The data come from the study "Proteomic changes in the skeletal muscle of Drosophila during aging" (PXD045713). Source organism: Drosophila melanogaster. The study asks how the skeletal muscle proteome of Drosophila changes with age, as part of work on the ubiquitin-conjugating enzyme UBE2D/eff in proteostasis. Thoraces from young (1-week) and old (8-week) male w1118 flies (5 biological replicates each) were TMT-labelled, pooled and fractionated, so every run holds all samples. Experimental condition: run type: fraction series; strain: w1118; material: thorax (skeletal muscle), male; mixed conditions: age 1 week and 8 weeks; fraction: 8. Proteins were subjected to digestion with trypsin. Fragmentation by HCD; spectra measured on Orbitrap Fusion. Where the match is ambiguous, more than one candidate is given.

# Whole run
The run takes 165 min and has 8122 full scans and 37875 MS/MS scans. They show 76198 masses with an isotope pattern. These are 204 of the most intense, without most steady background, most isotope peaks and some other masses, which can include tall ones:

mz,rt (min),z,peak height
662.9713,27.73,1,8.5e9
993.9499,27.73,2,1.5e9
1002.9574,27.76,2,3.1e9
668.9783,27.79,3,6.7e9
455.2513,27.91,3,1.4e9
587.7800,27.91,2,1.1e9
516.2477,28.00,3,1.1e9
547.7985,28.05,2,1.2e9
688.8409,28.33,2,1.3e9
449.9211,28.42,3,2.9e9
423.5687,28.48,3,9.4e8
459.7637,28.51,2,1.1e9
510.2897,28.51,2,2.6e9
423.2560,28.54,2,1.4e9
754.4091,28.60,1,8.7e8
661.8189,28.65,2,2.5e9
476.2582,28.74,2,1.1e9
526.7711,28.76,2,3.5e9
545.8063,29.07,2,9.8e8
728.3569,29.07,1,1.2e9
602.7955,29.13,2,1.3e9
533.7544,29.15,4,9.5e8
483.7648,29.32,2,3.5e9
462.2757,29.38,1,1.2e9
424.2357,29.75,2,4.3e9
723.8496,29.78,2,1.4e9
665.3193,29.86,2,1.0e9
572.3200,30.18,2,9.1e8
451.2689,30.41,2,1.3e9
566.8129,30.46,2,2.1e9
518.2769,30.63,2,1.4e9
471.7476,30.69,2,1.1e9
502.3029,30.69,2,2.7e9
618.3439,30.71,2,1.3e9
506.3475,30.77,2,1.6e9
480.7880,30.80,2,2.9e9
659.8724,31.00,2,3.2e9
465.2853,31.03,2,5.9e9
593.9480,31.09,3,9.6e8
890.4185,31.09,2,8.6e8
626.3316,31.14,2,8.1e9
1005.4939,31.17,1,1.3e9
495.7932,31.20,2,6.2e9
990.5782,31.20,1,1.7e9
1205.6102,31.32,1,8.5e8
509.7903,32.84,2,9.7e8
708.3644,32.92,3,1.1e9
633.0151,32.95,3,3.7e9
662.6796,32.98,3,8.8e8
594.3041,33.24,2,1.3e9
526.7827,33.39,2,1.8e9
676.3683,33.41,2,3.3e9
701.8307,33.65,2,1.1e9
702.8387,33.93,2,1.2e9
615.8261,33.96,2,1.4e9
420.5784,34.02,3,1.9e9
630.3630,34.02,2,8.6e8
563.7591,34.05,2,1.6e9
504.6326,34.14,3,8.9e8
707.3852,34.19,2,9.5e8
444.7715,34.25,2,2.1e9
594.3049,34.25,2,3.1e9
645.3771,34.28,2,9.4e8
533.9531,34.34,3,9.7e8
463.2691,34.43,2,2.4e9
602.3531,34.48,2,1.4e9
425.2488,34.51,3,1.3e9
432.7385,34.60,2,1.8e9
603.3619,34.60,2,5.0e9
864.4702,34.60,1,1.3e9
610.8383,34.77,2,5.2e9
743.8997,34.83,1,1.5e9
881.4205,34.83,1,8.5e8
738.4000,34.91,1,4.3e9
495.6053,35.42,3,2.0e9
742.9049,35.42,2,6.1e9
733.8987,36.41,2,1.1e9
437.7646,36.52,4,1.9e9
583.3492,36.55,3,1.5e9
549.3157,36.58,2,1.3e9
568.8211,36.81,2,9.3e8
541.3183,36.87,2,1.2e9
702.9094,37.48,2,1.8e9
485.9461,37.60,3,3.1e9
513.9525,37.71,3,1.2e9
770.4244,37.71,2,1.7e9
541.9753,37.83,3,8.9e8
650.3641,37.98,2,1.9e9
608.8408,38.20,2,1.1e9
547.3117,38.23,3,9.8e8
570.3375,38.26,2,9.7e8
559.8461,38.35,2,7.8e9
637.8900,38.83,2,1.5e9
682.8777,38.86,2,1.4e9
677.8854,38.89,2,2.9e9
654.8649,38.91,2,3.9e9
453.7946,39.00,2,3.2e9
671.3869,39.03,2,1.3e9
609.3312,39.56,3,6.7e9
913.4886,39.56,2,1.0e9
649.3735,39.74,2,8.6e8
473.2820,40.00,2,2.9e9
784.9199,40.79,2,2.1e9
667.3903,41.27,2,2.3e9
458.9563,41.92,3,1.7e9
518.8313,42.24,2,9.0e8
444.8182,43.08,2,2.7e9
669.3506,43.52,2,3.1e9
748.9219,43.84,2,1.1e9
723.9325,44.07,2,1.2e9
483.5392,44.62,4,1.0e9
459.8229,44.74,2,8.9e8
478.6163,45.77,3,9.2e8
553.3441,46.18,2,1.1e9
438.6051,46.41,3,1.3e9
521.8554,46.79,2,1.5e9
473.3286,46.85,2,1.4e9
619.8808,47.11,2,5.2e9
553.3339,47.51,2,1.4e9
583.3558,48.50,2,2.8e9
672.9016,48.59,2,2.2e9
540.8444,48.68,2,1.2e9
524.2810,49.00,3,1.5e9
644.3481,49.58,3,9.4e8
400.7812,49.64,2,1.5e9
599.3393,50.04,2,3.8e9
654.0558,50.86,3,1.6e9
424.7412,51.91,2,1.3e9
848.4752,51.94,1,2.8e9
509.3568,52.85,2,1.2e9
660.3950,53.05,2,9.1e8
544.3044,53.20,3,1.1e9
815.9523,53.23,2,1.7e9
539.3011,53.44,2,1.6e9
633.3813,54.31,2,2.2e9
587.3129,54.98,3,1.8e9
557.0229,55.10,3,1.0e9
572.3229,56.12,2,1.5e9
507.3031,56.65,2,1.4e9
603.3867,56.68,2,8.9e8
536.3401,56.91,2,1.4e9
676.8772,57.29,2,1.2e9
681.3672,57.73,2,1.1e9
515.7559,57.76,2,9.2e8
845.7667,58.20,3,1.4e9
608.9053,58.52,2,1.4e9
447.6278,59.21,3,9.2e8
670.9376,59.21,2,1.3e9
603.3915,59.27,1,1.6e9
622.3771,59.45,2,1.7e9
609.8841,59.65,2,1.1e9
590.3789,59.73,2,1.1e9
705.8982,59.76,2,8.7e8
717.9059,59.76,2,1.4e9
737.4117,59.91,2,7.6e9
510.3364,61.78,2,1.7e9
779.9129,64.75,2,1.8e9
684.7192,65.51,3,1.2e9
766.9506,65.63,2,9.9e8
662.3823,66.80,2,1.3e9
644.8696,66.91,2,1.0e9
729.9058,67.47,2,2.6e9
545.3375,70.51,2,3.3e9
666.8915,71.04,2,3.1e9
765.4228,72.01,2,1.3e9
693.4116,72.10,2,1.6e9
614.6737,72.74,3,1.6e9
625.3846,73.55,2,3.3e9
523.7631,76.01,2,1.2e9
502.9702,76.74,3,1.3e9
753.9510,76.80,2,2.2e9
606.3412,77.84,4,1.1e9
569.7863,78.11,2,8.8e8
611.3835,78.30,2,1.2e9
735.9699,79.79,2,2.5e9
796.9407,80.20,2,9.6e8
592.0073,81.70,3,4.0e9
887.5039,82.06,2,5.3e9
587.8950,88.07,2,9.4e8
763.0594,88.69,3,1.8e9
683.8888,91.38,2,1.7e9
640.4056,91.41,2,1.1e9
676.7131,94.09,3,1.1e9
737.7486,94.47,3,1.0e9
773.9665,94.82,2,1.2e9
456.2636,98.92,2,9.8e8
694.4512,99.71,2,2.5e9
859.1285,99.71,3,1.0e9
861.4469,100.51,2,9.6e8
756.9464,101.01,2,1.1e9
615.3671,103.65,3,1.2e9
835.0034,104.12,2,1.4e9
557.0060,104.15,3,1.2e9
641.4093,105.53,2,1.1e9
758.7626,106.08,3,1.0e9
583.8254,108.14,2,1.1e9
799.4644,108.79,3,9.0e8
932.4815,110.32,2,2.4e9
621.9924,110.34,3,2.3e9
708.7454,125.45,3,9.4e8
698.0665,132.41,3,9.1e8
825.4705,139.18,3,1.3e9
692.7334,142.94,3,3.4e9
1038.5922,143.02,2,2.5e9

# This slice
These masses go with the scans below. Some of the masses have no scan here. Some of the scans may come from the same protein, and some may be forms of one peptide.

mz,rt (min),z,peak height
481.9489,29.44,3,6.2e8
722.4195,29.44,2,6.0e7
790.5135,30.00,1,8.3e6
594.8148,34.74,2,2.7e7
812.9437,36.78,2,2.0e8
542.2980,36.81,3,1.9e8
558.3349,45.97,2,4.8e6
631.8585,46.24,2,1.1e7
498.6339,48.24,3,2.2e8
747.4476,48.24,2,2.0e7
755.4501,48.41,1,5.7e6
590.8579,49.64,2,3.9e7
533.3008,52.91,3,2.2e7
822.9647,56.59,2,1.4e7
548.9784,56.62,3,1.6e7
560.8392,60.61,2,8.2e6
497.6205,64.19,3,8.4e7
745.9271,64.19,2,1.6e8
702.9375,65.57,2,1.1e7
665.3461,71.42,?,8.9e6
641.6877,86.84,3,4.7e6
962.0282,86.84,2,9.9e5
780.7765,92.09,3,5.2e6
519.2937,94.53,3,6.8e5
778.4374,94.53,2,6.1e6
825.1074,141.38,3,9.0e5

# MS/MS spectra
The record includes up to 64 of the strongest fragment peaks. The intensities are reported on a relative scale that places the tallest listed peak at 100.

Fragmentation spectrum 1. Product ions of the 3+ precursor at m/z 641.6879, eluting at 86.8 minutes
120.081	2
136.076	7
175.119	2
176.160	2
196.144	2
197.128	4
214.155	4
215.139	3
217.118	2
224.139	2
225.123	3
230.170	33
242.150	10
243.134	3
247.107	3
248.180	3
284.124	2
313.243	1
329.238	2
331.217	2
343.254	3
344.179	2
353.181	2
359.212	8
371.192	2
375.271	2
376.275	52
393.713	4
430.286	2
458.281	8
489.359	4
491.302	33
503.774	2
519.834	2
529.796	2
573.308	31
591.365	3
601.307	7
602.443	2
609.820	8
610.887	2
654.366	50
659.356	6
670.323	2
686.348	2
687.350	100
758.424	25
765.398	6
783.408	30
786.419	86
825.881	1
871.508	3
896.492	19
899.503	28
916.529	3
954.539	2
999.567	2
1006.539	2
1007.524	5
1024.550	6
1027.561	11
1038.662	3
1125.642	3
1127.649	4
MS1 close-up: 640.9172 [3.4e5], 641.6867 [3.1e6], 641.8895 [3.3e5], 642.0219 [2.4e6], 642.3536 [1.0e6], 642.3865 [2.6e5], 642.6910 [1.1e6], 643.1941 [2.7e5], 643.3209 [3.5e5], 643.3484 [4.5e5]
Proposed sequence: (+229.16)-EVDNVLQLEYDK(+229.16), very strong
Source protein: Putative guanine nucleotide exchange factor RhoGEF2 (RhoGEF2, O44113)
Fragment matches:
136.076: Y immonium
214.155: int LQ-CO
215.139: int LE-CO
225.123: int LE-H2O
230.170: whole tag
242.150: int LQ
243.134: int LE
331.217: a1
353.181: int QLE-H2O
359.212: b1
371.192: int QLE
376.275: y1
430.286: a2
458.281: b2
491.302: y2
503.774: y6-H2O^2+
573.308: b3
654.366: y3
659.356: a4
670.323: b4-NH3
687.350: b4
758.424: a5
765.398: y4-H2O
783.408: y4
786.419: b5
871.508: a6
896.492: y5
899.503: b6
999.567: a7
1006.539: y6-H2O
1007.524: y6-NH3
1024.550: y6
1027.561: b7

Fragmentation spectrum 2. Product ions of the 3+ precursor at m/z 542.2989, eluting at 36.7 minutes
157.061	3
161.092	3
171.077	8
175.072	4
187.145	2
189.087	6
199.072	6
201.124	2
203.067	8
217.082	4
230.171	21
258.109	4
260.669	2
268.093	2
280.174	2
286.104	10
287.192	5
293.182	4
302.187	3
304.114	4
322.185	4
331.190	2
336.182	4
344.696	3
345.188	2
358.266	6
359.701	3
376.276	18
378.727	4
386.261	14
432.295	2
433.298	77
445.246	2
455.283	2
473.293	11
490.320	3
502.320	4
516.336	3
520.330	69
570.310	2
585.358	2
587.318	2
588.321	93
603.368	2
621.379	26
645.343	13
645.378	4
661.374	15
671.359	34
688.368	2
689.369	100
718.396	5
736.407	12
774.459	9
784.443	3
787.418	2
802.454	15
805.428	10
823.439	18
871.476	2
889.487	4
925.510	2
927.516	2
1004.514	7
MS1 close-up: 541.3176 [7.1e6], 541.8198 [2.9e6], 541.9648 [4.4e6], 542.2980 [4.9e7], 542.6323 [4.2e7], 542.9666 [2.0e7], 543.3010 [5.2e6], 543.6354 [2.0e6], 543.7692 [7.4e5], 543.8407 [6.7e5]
Proposed sequence: (+229.16)-GVSDTISDTSGK(+229.16), very strong
Source protein: Mitochondrial import inner membrane translocase subunit TIM44 (CG11779-RA, H5V8E8)
Fragment matches:
161.092: int TS-CO
171.077: int TS-H2O
175.072: int SD-CO
189.087: int TS
199.072: int DT-H2O
201.124: int IS
203.067: int SD
217.082: int DT
230.171: whole tag
260.669: y3^2+
286.104: int SDT-H2O
287.192: b1
302.187: y4-H2O^2+
304.114: int SDT
358.266: a2
359.701: y5-H2O^2+
376.276: y1
386.261: b2
433.298: y2
455.283: b3-H2O
473.293: b3
502.320: y3-H2O
520.330: y3
570.310: b4-H2O
588.321: b4
603.368: y4-H2O
621.379: y4
661.374: a5
671.359: b5-H2O
689.369: b5
718.396: y5-H2O
736.407: y5
774.459: a6
784.443: b6-H2O
802.454: b6
805.428: y6-H2O
823.439: y6
871.476: b7-H2O
889.487: b7
1004.514: b8

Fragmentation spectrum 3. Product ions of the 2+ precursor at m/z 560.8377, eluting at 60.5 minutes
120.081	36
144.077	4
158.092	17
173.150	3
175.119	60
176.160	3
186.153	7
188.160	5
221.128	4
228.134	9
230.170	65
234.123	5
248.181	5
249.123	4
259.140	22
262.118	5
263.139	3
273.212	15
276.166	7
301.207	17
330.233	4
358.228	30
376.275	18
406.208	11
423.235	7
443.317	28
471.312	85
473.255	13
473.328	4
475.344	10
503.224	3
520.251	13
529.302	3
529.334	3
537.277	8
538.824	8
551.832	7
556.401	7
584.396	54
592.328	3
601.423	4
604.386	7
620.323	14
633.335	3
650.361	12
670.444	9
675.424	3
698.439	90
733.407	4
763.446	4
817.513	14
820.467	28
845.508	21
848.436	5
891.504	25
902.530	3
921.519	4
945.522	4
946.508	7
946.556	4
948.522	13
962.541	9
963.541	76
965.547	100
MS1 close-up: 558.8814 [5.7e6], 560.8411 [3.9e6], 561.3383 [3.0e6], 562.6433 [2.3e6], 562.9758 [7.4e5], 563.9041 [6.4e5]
Proposed sequence: (+229.16)-AGIINFTR, very strong
Source protein: Fat body protein 2 (Pdh, Q9VV42)
Fragment matches:
120.081: F immonium
158.092: y1-NH3
175.119: y1
221.128: int FT-CO
228.134: int IN
230.170: whole tag
234.123: int NF-CO
249.123: int FT
259.140: y2-NH3
262.118: int NF
273.212: a1
276.166: y2
301.207: b1
330.233: a2
358.228: b2
406.208: y3-NH3
423.235: y3
443.317: a3
471.312: b3
520.251: y4-NH3
537.277: y4
551.832: precursor-H2O^2+
556.401: a4
584.396: b4
633.335: y5-NH3
650.361: y5
670.444: a5
698.439: b5
763.446: y6
817.513: a6
820.467: y7
845.508: b6
946.556: b7
Further peaks fit a co-eluting peptide: (+229.16)-QDFIDGTAEVK(+229.16) (3+), giving y1 376.275, b2 473.255, y2 475.344, y3 604.386, b3 620.323, y4 675.424, b4 733.407, b5 848.436, y7 948.522

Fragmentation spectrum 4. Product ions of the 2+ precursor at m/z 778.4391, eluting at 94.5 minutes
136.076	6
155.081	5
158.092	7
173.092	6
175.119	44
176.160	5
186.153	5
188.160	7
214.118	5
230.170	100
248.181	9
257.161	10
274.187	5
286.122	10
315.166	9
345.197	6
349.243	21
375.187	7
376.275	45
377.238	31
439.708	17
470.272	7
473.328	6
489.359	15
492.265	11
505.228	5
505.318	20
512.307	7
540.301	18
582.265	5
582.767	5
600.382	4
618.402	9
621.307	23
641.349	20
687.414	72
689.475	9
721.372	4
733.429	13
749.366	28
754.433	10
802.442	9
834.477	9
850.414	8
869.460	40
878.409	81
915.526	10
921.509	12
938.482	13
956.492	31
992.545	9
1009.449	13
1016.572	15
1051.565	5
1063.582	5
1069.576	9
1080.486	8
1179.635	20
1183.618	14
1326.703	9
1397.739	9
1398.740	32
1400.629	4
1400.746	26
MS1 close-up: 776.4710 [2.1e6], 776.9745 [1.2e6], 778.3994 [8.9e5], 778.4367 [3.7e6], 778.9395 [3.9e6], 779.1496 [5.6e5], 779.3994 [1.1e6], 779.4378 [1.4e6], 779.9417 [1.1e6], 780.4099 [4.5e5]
Proposed sequence: (+229.16)-FYTLDSINVVR, very strong
Source protein: N-acetylglucosaminyl-phosphatidylinositol de-N-acetylase (PIG-L, A0A0B4K6Q5)
Fragment matches:
136.076: Y immonium
158.092: y1-NH3
175.119: y1
214.118: int NV
230.170: whole tag
257.161: y2-NH3
274.187: y2
315.166: int SIN
349.243: a1
377.238: b1
470.272: y4-NH3
512.307: a2
540.301: b2
600.382: y5
641.349: b3
687.414: y6
754.433: b4
802.442: y7
869.460: b5
915.526: y8
938.482: b6-H2O
956.492: b6
1016.572: y9
1051.565: b7-H2O
1069.576: b7
1179.635: y10
1183.618: b8

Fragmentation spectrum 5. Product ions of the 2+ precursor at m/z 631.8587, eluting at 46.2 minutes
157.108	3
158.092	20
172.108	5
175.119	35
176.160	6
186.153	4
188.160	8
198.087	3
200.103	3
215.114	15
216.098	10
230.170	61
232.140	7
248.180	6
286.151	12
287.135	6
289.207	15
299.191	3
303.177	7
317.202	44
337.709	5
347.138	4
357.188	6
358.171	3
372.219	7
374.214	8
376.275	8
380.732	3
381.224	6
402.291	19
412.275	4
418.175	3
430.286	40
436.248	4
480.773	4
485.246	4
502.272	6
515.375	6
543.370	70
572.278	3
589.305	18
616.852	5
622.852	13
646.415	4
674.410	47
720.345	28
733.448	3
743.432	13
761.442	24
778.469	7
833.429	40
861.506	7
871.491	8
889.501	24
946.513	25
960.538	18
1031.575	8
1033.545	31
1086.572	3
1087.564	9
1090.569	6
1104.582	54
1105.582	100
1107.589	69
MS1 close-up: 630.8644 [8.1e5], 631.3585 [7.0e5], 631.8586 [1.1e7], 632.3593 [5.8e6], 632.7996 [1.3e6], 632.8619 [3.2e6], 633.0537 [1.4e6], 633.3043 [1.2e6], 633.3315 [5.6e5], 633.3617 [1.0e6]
Proposed sequence: (+229.16)-SILMSQAAGR, very strong
Source protein: HDC03057 (HDC03057, Q6IH77)
Fragment matches:
157.108: y1-H2O
158.092: y1-NH3
172.108: int QA-CO
175.119: y1
198.087: int SQ-H2O
200.103: int QA
215.114: y2-NH3
216.098: int SQ
230.170: whole tag
232.140: y2
286.151: y3-NH3
287.135: int SQA
289.207: a1
303.177: y3
317.202: b1
347.138: int MSQ
357.188: y4-NH3
358.171: int SQAA
374.214: y4
402.291: a2
412.275: b2-H2O
418.175: int MSQA
430.286: b2
485.246: y5-NH3
502.272: y5
515.375: a3
543.370: b3
572.278: y6-NH3
589.305: y6
622.852: precursor-H2O^2+
646.415: a4
674.410: b4
720.345: y7
733.448: a5
743.432: b5-H2O
761.442: b5
833.429: y8
861.506: a6
871.491: b6-H2O
889.501: b6
946.513: y9
960.538: b7
1031.575: b8

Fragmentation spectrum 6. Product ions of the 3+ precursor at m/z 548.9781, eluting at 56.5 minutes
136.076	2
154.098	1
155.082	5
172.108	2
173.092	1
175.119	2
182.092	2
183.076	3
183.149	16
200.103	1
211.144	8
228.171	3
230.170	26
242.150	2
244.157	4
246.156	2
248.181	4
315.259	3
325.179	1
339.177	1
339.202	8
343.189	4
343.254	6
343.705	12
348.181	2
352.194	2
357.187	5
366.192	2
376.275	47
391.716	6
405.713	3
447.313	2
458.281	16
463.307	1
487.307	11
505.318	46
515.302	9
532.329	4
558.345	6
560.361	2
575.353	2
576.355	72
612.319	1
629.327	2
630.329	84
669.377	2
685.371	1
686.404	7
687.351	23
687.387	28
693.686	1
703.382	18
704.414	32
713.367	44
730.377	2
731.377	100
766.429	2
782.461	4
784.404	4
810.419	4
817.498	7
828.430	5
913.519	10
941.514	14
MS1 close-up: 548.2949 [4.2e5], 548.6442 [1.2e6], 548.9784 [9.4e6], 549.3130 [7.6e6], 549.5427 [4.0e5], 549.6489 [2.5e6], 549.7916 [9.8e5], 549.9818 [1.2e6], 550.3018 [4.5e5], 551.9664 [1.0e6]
Proposed sequence: (+229.16)-LDGDTPLQAEK(+229.16), very strong
Source protein: ATP-dependent zinc metalloprotease YME1L (YME1L, F3YDF1)
Fragment matches:
172.108: int QA-CO
183.149: int PL-CO
200.103: int QA
211.144: int PL
230.170: whole tag
242.150: int LQ
244.157: y2-H2O^2+
315.259: a1
339.202: int PLQ
343.254: b1
343.705: y4-H2O^2+
376.275: y1
458.281: b2
487.307: a3
505.318: y2
515.302: b3
558.345: y3-H2O
576.355: y3
612.319: b4-H2O
630.329: b4
686.404: y4-H2O
687.387: y4-NH3
703.382: a5
704.414: y4
713.367: b5-H2O
731.377: b5
810.419: b6-H2O
817.498: y5
828.430: b6
913.519: a7
941.514: b7

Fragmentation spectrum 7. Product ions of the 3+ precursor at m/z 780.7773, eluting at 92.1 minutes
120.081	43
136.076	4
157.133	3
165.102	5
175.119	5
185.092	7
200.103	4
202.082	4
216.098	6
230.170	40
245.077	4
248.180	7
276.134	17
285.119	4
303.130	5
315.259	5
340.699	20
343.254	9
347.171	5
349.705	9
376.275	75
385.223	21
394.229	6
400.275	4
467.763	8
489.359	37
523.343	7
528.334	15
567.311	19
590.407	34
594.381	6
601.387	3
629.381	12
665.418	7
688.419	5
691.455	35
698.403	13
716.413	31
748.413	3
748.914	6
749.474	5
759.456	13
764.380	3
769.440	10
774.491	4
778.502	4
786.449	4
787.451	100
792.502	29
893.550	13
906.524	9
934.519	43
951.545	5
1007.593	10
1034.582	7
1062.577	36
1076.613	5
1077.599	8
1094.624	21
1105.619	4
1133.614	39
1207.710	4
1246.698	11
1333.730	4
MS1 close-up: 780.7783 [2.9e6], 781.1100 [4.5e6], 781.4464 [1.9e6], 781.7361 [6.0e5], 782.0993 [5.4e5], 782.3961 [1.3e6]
Proposed sequence: (+229.16)-LGQTSAFQAISNTTTTIK(+229.16), very strong
Source protein: Mitochondrial import inner membrane translocase subunit TIM44 (CG11779-RA, H5V8E8)
Fragment matches:
120.081: F immonium
200.103: int QA
202.082: int SN
216.098: int NT
230.170: whole tag
276.134: int FQ
285.119: int SNT-H2O
303.130: int SNT
315.259: a1
343.254: b1
347.171: int AFQ
376.275: y1
400.275: b2
489.359: y2
528.334: b3
590.407: y3
601.387: a4
629.381: b4
688.419: a5
691.455: y4
698.403: b5-H2O
716.413: b5
759.456: a6
769.440: b6-H2O
774.491: y5-H2O
787.451: b6
792.502: y5
893.550: y6
906.524: a7
934.519: b7
1007.593: y7
1034.582: a8
1062.577: b8
1076.613: y8-H2O
1077.599: y8-NH3
1094.624: y8
1105.619: a9
1133.614: b9
1207.710: y9
1246.698: b10
1333.730: b11

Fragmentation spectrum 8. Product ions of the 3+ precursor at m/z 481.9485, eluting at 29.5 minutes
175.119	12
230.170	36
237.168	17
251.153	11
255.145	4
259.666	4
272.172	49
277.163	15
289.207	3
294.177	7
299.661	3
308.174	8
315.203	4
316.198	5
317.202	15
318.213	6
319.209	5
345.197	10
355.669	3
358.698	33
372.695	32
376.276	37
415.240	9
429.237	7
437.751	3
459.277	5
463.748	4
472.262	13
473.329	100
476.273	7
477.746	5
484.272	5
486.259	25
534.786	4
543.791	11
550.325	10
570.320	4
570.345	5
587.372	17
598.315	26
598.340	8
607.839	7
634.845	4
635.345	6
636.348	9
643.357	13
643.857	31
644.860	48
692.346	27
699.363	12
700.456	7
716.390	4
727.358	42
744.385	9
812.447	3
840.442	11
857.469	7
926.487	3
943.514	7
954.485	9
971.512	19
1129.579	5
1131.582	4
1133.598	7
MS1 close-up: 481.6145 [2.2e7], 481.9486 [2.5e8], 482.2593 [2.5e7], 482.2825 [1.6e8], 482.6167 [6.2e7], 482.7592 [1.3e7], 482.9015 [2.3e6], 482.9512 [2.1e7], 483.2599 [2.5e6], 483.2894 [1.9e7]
Proposed sequence: (+229.16)-DRNELNPK(+229.16), very strong
Source protein: Mitochondrial import inner membrane translocase subunit TIM44 (CG11779-RA, H5V8E8)
Fragment matches:
230.170: whole tag
237.168: y2^2+
251.153: b2^2+
299.661: b3-NH3^2+
308.174: b3^2+
317.202: a1
345.197: b1
372.695: b4^2+
376.276: y1
429.237: b5^2+
473.329: y2
476.273: precursor-NH3^3+
477.746: b6-NH3^2+
484.272: b2-NH3
486.259: b6^2+
534.786: b7^2+
550.325: y7^2+
570.345: y3-NH3
587.372: y3
598.315: b3-NH3
700.456: y4
716.390: a4
727.358: b4-NH3
744.385: b4
840.442: b5-NH3
857.469: b5
943.514: a6
954.485: b6-NH3
971.512: b6

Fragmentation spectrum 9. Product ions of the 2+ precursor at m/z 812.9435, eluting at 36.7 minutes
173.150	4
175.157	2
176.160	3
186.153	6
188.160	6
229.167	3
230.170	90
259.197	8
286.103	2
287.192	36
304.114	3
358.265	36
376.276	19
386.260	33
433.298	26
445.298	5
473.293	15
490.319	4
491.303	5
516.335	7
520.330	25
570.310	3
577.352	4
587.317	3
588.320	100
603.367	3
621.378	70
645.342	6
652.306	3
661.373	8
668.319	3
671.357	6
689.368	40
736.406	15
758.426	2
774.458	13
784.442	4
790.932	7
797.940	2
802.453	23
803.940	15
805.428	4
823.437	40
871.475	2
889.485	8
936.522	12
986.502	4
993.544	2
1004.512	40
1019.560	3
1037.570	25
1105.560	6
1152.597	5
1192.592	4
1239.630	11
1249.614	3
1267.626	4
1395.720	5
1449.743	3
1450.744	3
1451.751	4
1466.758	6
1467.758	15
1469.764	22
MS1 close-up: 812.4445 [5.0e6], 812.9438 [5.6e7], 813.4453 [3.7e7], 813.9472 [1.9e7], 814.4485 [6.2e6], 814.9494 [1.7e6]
The same neutral mass as scan 2, at another charge and at about the same time. Recurring here: that scan's b7, b8, y1, y2, y3, y4, y5 and y6.
Proposed sequence: (+229.16)-GVSDTISDTSGK(+229.16), very strong
Source protein: Mitochondrial import inner membrane translocase subunit TIM44 (CG11779-RA, H5V8E8)
Fragment matches:
230.170: whole tag
259.197: a1
286.103: int SDT-H2O
287.192: b1
304.114: int SDT
358.265: a2
376.276: y1
386.260: b2
433.298: y2
445.298: a3
473.293: b3
520.330: y3
570.310: b4-H2O
588.320: b4
603.367: y4-H2O
621.378: y4
661.373: a5
671.357: b5-H2O
689.368: b5
736.406: y5
774.458: a6
784.442: b6-H2O
802.453: b6
803.940: precursor-H2O^2+
805.428: y6-H2O
823.437: y6
871.475: b7-H2O
889.485: b7
936.522: y7
986.502: b8-H2O
1004.512: b8
1019.560: y8-H2O
1037.570: y8
1105.560: b9
1152.597: y9
1192.592: b10
1239.630: y10
1249.614: b11

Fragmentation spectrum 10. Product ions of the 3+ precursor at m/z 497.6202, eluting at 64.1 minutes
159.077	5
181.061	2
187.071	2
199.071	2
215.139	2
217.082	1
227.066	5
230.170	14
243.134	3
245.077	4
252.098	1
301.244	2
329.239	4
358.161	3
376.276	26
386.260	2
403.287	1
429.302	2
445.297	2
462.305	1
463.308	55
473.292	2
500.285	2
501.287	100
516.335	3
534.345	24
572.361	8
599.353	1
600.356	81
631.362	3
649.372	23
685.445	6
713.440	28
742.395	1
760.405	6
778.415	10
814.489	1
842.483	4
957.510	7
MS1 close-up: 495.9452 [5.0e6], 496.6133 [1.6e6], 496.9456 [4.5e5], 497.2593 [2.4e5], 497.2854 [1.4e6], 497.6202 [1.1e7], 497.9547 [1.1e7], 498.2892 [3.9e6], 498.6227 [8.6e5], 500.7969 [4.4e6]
Proposed sequence: (+229.16)-VGDVLEDASK(+229.16), very strong
Source protein: Mitochondrial import inner membrane translocase subunit TIM44 (CG11779-RA, H5V8E8)
Fragment matches:
159.077: int AS
187.071: int DA
215.139: int LE-CO
217.082: int ED-CO
227.066: int ED-H2O
230.170: whole tag
243.134: int LE
245.077: int ED
301.244: a1
329.239: b1
358.161: int LED
376.276: y1
386.260: b2
445.297: y2-H2O
463.308: y2
473.292: a3
501.287: b3
516.335: y3-H2O
534.345: y3
572.361: a4
600.356: b4
631.362: y4-H2O
649.372: y4
685.445: a5
713.440: b5
760.405: y5-H2O
778.415: y5
814.489: a6
842.483: b6
957.510: b7

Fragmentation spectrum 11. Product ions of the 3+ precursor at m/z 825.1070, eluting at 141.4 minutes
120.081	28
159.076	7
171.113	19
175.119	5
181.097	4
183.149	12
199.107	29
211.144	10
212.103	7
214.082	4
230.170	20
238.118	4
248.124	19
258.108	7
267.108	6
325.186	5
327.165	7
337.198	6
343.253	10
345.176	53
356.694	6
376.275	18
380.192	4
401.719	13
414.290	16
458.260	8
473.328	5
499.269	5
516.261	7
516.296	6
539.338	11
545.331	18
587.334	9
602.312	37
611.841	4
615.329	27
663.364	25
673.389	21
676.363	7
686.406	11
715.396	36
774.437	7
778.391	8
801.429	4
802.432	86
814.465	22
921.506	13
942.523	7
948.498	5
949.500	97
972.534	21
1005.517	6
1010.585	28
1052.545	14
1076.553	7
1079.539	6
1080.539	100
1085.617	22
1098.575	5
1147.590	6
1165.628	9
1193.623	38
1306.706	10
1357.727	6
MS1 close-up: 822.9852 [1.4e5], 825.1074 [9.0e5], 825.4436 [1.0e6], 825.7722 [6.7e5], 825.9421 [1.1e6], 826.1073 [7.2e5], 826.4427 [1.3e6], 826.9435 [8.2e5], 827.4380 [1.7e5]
Proposed sequence: (+229.16)-AWDIVQSSPLAANIDFPLMR, very strong
Source protein: LD24308p (orion, Q9W3M4)
Fragment matches:
120.081: F immonium
175.119: y1
230.170: whole tag
499.269: y4-NH3
516.296: y4
602.312: b3
663.364: y5
715.396: b4
778.391: y6
814.465: b5
942.523: b6
1005.517: y8
1076.553: y9
1098.575: b8-H2O
1147.590: y10
1357.727: y12
Further peaks fit a co-eluting peptide: (+229.16)-GDNVPIFLHEIPNLFYK(+229.16) (3+), giving y1 376.275, b3 516.261, y2 539.338, b4 615.329, y3 686.406, b7 972.534, y6 1010.585, b8 1085.617

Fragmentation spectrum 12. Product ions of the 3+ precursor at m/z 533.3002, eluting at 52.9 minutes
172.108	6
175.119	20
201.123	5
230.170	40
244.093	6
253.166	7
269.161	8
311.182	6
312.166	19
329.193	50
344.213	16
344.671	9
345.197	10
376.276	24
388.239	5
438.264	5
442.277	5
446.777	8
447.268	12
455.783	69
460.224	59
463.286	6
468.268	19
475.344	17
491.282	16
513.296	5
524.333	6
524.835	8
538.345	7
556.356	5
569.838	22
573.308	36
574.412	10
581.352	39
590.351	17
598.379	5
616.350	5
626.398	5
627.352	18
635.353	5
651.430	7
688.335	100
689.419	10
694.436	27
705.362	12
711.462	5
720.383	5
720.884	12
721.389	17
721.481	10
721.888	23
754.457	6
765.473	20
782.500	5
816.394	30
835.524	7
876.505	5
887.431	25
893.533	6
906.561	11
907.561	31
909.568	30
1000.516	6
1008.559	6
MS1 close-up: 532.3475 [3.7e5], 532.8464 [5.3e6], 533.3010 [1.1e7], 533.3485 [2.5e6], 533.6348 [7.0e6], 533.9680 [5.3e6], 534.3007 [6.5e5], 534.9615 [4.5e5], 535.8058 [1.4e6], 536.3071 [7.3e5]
Proposed sequence: (+229.16)-DDLDQALLRPGR, very strong
Source protein: ATP-dependent zinc metalloprotease YME1L (YME1L, F3YDF1)
Fragment matches:
175.119: y1
230.170: whole tag
244.093: int DQ
311.182: y3-H2O
312.166: y3-NH3
329.193: y3
345.197: b1
447.268: y8-NH3^2+
455.783: y8^2+
460.224: b2
468.268: y4-NH3
513.296: y9^2+
569.838: y10^2+
573.308: b3
581.352: y5-NH3
598.379: y5
627.352: y11^2+
635.353: b9^2+
688.335: b4
694.436: y6-NH3
711.462: y6
765.473: y7-NH3
782.500: y7
816.394: b5
887.431: b6
893.533: y8-NH3
1000.516: b7
1008.559: y9-NH3

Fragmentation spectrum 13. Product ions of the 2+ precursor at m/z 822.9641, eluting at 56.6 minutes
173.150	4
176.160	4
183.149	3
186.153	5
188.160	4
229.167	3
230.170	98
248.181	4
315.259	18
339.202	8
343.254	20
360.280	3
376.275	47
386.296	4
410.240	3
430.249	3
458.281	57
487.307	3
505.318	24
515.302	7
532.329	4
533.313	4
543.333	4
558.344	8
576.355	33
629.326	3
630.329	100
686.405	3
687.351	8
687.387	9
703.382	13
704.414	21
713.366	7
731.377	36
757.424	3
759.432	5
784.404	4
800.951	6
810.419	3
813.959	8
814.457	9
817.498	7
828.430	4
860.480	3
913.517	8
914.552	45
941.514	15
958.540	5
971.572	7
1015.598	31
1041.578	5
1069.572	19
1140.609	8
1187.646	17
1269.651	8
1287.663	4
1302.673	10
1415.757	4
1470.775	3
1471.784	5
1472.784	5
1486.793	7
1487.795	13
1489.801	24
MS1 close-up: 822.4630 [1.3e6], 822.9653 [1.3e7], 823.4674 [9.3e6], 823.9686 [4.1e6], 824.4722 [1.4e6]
Same neutral mass as scan 6, in a different charge state and at about the same time. The peaks in common include that scan's b5, b6, b7, y1, y2, y3, y4 and y5.
Proposed sequence: (+229.16)-LDGDTPLQAEK(+229.16), very strong
Source protein: ATP-dependent zinc metalloprotease YME1L (YME1L, F3YDF1)
Fragment matches:
230.170: whole tag
315.259: a1
339.202: int PLQ
343.254: b1
376.275: y1
410.240: int PLQA
458.281: b2
487.307: a3
505.318: y2
515.302: b3
558.344: y3-H2O
576.355: y3
630.329: b4
686.405: y4-H2O
687.387: y4-NH3
703.382: a5
704.414: y4
713.366: b5-H2O
731.377: b5
810.419: b6-H2O
813.959: precursor-H2O^2+
814.457: precursor-NH3^2+
817.498: y5
828.430: b6
913.517: a7
914.552: y6
941.514: b7
1015.598: y7
1041.578: a8
1069.572: b8
1140.609: b9
1187.646: y9
1269.651: b10
1302.673: y10

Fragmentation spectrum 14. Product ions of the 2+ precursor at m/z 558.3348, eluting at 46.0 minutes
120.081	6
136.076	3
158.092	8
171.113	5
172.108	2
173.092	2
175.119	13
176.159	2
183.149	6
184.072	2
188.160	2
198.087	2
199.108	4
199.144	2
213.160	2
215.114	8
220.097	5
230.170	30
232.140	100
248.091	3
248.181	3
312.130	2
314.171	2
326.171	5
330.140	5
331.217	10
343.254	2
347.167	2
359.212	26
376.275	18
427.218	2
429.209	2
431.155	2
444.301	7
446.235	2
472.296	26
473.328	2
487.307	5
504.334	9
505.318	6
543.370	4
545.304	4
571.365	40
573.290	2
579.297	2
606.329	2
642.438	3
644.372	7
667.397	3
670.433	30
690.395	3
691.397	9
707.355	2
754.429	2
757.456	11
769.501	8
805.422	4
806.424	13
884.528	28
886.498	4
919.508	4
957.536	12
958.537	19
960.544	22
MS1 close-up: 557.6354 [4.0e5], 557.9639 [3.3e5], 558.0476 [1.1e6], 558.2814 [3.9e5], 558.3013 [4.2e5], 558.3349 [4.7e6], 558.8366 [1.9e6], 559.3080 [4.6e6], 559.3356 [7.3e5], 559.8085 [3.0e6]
Proposed sequence: (+229.16)-EIVVVDGR, very strong
Source protein: Probable arginine--tRNA ligase, mitochondrial (ArgRS-m, Q8SXK2)
Fragment matches:
158.092: y1-NH3
175.119: y1
199.144: int VV
213.160: int IV
215.114: y2-NH3
230.170: whole tag
232.140: y2
314.171: int VVD
330.140: y3-NH3
331.217: a1
347.167: y3
359.212: b1
429.209: y4-NH3
444.301: a2
446.235: y4
472.296: b2
543.370: a3
545.304: y5
571.365: b3
642.438: a4
644.372: y6
670.433: b4
757.456: y7
769.501: b5
884.528: b6

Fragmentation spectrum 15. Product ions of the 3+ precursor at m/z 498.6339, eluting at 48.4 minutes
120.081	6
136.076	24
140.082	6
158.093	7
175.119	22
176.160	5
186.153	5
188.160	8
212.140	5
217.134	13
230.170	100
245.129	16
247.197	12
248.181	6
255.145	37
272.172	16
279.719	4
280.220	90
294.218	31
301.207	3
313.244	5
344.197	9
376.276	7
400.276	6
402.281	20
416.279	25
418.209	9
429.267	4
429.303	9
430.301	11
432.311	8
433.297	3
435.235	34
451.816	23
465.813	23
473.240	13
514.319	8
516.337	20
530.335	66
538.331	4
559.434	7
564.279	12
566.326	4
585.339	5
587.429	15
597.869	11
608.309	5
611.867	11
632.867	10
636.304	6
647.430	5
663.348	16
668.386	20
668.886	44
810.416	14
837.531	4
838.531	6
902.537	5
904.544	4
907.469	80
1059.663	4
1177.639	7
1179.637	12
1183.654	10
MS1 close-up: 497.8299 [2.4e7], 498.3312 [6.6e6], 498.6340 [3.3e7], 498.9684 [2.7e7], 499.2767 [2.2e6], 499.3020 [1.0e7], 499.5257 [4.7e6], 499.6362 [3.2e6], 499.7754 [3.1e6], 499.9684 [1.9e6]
Proposed sequence: (+229.16)-K(+229.16)PFVEYPR, very strong
Source protein: LD10016p (Dmel\CG2004, Q9W3C3)
Fragment matches:
120.081: F immonium
136.076: Y immonium
158.093: y1-NH3
175.119: y1
217.134: int PF-CO
230.170: whole tag
245.129: int PF
255.145: y2-NH3
272.172: y2
294.218: b1^2+
344.197: int PFV
416.279: b3^2+
418.209: y3-NH3
435.235: y3
465.813: b4^2+
473.240: int PFVE
530.335: b5^2+
559.434: a1
564.279: y4
587.429: b1
611.867: b6^2+
636.304: int PFVEY
663.348: y5
810.416: y6
907.469: y7
1059.663: b5

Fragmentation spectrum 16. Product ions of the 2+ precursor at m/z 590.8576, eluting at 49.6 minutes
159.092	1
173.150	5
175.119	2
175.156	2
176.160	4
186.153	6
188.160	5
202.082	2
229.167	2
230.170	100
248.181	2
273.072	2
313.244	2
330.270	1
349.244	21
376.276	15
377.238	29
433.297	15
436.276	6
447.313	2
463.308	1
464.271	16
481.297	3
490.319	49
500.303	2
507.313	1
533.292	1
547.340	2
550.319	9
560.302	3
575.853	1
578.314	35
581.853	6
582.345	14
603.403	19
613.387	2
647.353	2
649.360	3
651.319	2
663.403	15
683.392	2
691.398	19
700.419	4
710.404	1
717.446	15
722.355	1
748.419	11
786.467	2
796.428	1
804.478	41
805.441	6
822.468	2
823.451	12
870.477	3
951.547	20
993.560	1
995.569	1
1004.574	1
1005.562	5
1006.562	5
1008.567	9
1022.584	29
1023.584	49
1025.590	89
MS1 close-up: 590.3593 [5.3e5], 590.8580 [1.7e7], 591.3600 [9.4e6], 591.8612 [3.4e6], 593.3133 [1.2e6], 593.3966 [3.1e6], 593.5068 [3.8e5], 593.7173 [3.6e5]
Proposed sequence: (+229.16)-FSNLGGK(+229.16), very strong
Source protein: ATP-dependent zinc metalloprotease YME1L (YME1L, F3YDF1)
Fragment matches:
202.082: int SN
230.170: whole tag
349.244: a1
376.276: y1
377.238: b1
433.297: y2
436.276: a2
464.271: b2
490.319: y3
550.319: a3
560.302: b3-H2O
578.314: b3
581.853: precursor-H2O^2+
582.345: precursor-NH3^2+
603.403: y4
663.403: a4
691.398: b4
700.419: y5-NH3
717.446: y5
748.419: b5
786.467: y6-H2O
804.478: y6
805.441: b6

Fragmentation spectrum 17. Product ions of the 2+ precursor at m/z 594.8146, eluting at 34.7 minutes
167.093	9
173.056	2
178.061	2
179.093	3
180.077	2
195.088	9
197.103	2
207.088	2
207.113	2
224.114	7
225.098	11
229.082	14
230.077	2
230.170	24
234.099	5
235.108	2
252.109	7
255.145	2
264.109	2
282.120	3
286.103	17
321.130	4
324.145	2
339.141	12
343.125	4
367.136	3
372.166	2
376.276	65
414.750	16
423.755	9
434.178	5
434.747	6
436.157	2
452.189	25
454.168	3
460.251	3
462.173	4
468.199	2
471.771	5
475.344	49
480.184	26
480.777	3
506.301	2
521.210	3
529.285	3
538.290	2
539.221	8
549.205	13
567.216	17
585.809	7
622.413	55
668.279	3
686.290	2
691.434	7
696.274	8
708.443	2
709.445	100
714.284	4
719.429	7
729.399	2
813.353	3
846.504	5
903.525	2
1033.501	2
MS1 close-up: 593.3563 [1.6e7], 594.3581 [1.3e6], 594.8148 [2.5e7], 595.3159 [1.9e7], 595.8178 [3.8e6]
Proposed sequence: (+42.01)-ADGGHSFVK(+229.16), very strong
Source protein: Diacylglycerol kinase (Dmel\CG31140, A0A0B4KHZ4)
Fragment matches:
167.093: int GH-CO
173.056: int DG
195.088: int GH
197.103: int HS-CO
207.088: int HS-H2O
207.113: int SF-CO
225.098: int HS
229.082: b2
230.077: int DGG
230.170: whole tag
235.108: int SF
252.109: int GGH
264.109: int GHS-H2O
282.120: int GHS
286.103: b3
339.141: int GGHS
343.125: b4
367.136: int DGGH
372.166: int HSF
376.276: y1
414.750: y5-H2O^2+
423.755: y5^2+
452.189: a5
462.173: b5-H2O
471.771: y7-H2O^2+
475.344: y2
480.184: b5
480.777: y7^2+
529.285: y8-H2O^2+
538.290: y8^2+
539.221: a6
549.205: b6-H2O
567.216: b6
585.809: precursor-H2O^2+
622.413: y3
686.290: a7
691.434: y4-H2O
696.274: b7-H2O
709.445: y4
714.284: b7
813.353: b8
846.504: y5
903.525: y6

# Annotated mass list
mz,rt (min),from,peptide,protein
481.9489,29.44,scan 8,(+229.16)-DRNELNPK(+229.16),Mitochondrial import inner membrane translocase subunit TIM44 (H5V8E8)
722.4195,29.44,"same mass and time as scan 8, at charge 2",(+229.16)-DRNELNPK(+229.16),Mitochondrial import inner membrane translocase subunit TIM44 (H5V8E8)
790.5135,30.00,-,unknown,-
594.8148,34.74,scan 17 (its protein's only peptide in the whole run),(+42.01)-ADGGHSFVK(+229.16),Diacylglycerol kinase (A0A0B4KHZ4) (rests on one peptide)
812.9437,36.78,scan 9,(+229.16)-GVSDTISDTSGK(+229.16),Mitochondrial import inner membrane translocase subunit TIM44 (H5V8E8)
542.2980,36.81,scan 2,(+229.16)-GVSDTISDTSGK(+229.16),Mitochondrial import inner membrane translocase subunit TIM44 (H5V8E8)
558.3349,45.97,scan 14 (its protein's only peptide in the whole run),(+229.16)-EIVVVDGR,ArgRS-m (rests on one peptide)
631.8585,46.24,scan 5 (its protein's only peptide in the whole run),(+229.16)-SILMSQAAGR,HDC03057 (Q6IH77) (rests on one peptide)
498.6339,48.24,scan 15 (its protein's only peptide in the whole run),(+229.16)-K(+229.16)PFVEYPR,LD10016p (Q9W3C3) (rests on one peptide)
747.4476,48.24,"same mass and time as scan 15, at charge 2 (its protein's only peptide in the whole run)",(+229.16)-K(+229.16)PFVEYPR,LD10016p (Q9W3C3) (rests on one peptide)
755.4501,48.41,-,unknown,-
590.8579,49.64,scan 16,(+229.16)-FSNLGGK(+229.16),YME1L
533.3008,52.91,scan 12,(+229.16)-DDLDQALLRPGR,YME1L
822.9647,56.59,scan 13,(+229.16)-LDGDTPLQAEK(+229.16),YME1L
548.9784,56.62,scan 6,(+229.16)-LDGDTPLQAEK(+229.16),YME1L
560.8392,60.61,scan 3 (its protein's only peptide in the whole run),(+229.16)-AGIINFTR,Pdh (rests on one peptide)
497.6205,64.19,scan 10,(+229.16)-VGDVLEDASK(+229.16),Mitochondrial import inner membrane translocase subunit TIM44 (H5V8E8)
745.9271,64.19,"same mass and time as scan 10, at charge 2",(+229.16)-VGDVLEDASK(+229.16),Mitochondrial import inner membrane translocase subunit TIM44 (H5V8E8)
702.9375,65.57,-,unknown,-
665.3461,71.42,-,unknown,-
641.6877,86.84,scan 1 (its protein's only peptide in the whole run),(+229.16)-EVDNVLQLEYDK(+229.16),RhoGEF2 (rests on one peptide)
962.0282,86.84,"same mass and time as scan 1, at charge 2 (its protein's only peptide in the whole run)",(+229.16)-EVDNVLQLEYDK(+229.16),RhoGEF2 (rests on one peptide)
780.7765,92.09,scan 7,(+229.16)-LGQTSAFQAISNTTTTIK(+229.16),Mitochondrial import inner membrane translocase subunit TIM44 (H5V8E8)
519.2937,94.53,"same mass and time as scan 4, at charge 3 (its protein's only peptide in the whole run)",(+229.16)-FYTLDSINVVR,PIG-L (rests on one peptide)
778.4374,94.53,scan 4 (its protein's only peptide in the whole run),(+229.16)-FYTLDSINVVR,PIG-L (rests on one peptide)
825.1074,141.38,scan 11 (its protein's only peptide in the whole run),(+229.16)-AWDIVQSSPLAANIDFPLMR,orion (rests on one peptide)

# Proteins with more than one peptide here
- Scans 2, 7, 8, 9 and 10: 4 peptides of Mitochondrial import inner membrane translocase subunit TIM44 (CG11779-RA, H5V8E8). These scans cover residues 163-172, 189-218 and 456-463 of its 480 residues.
- Scans 6, 12, 13 and 16: 3 peptides of ATP-dependent zinc metalloprotease YME1L (YME1L, F3YDF1). These scans cover residues 199-209, 329-335 and 451-462 of its 740 residues.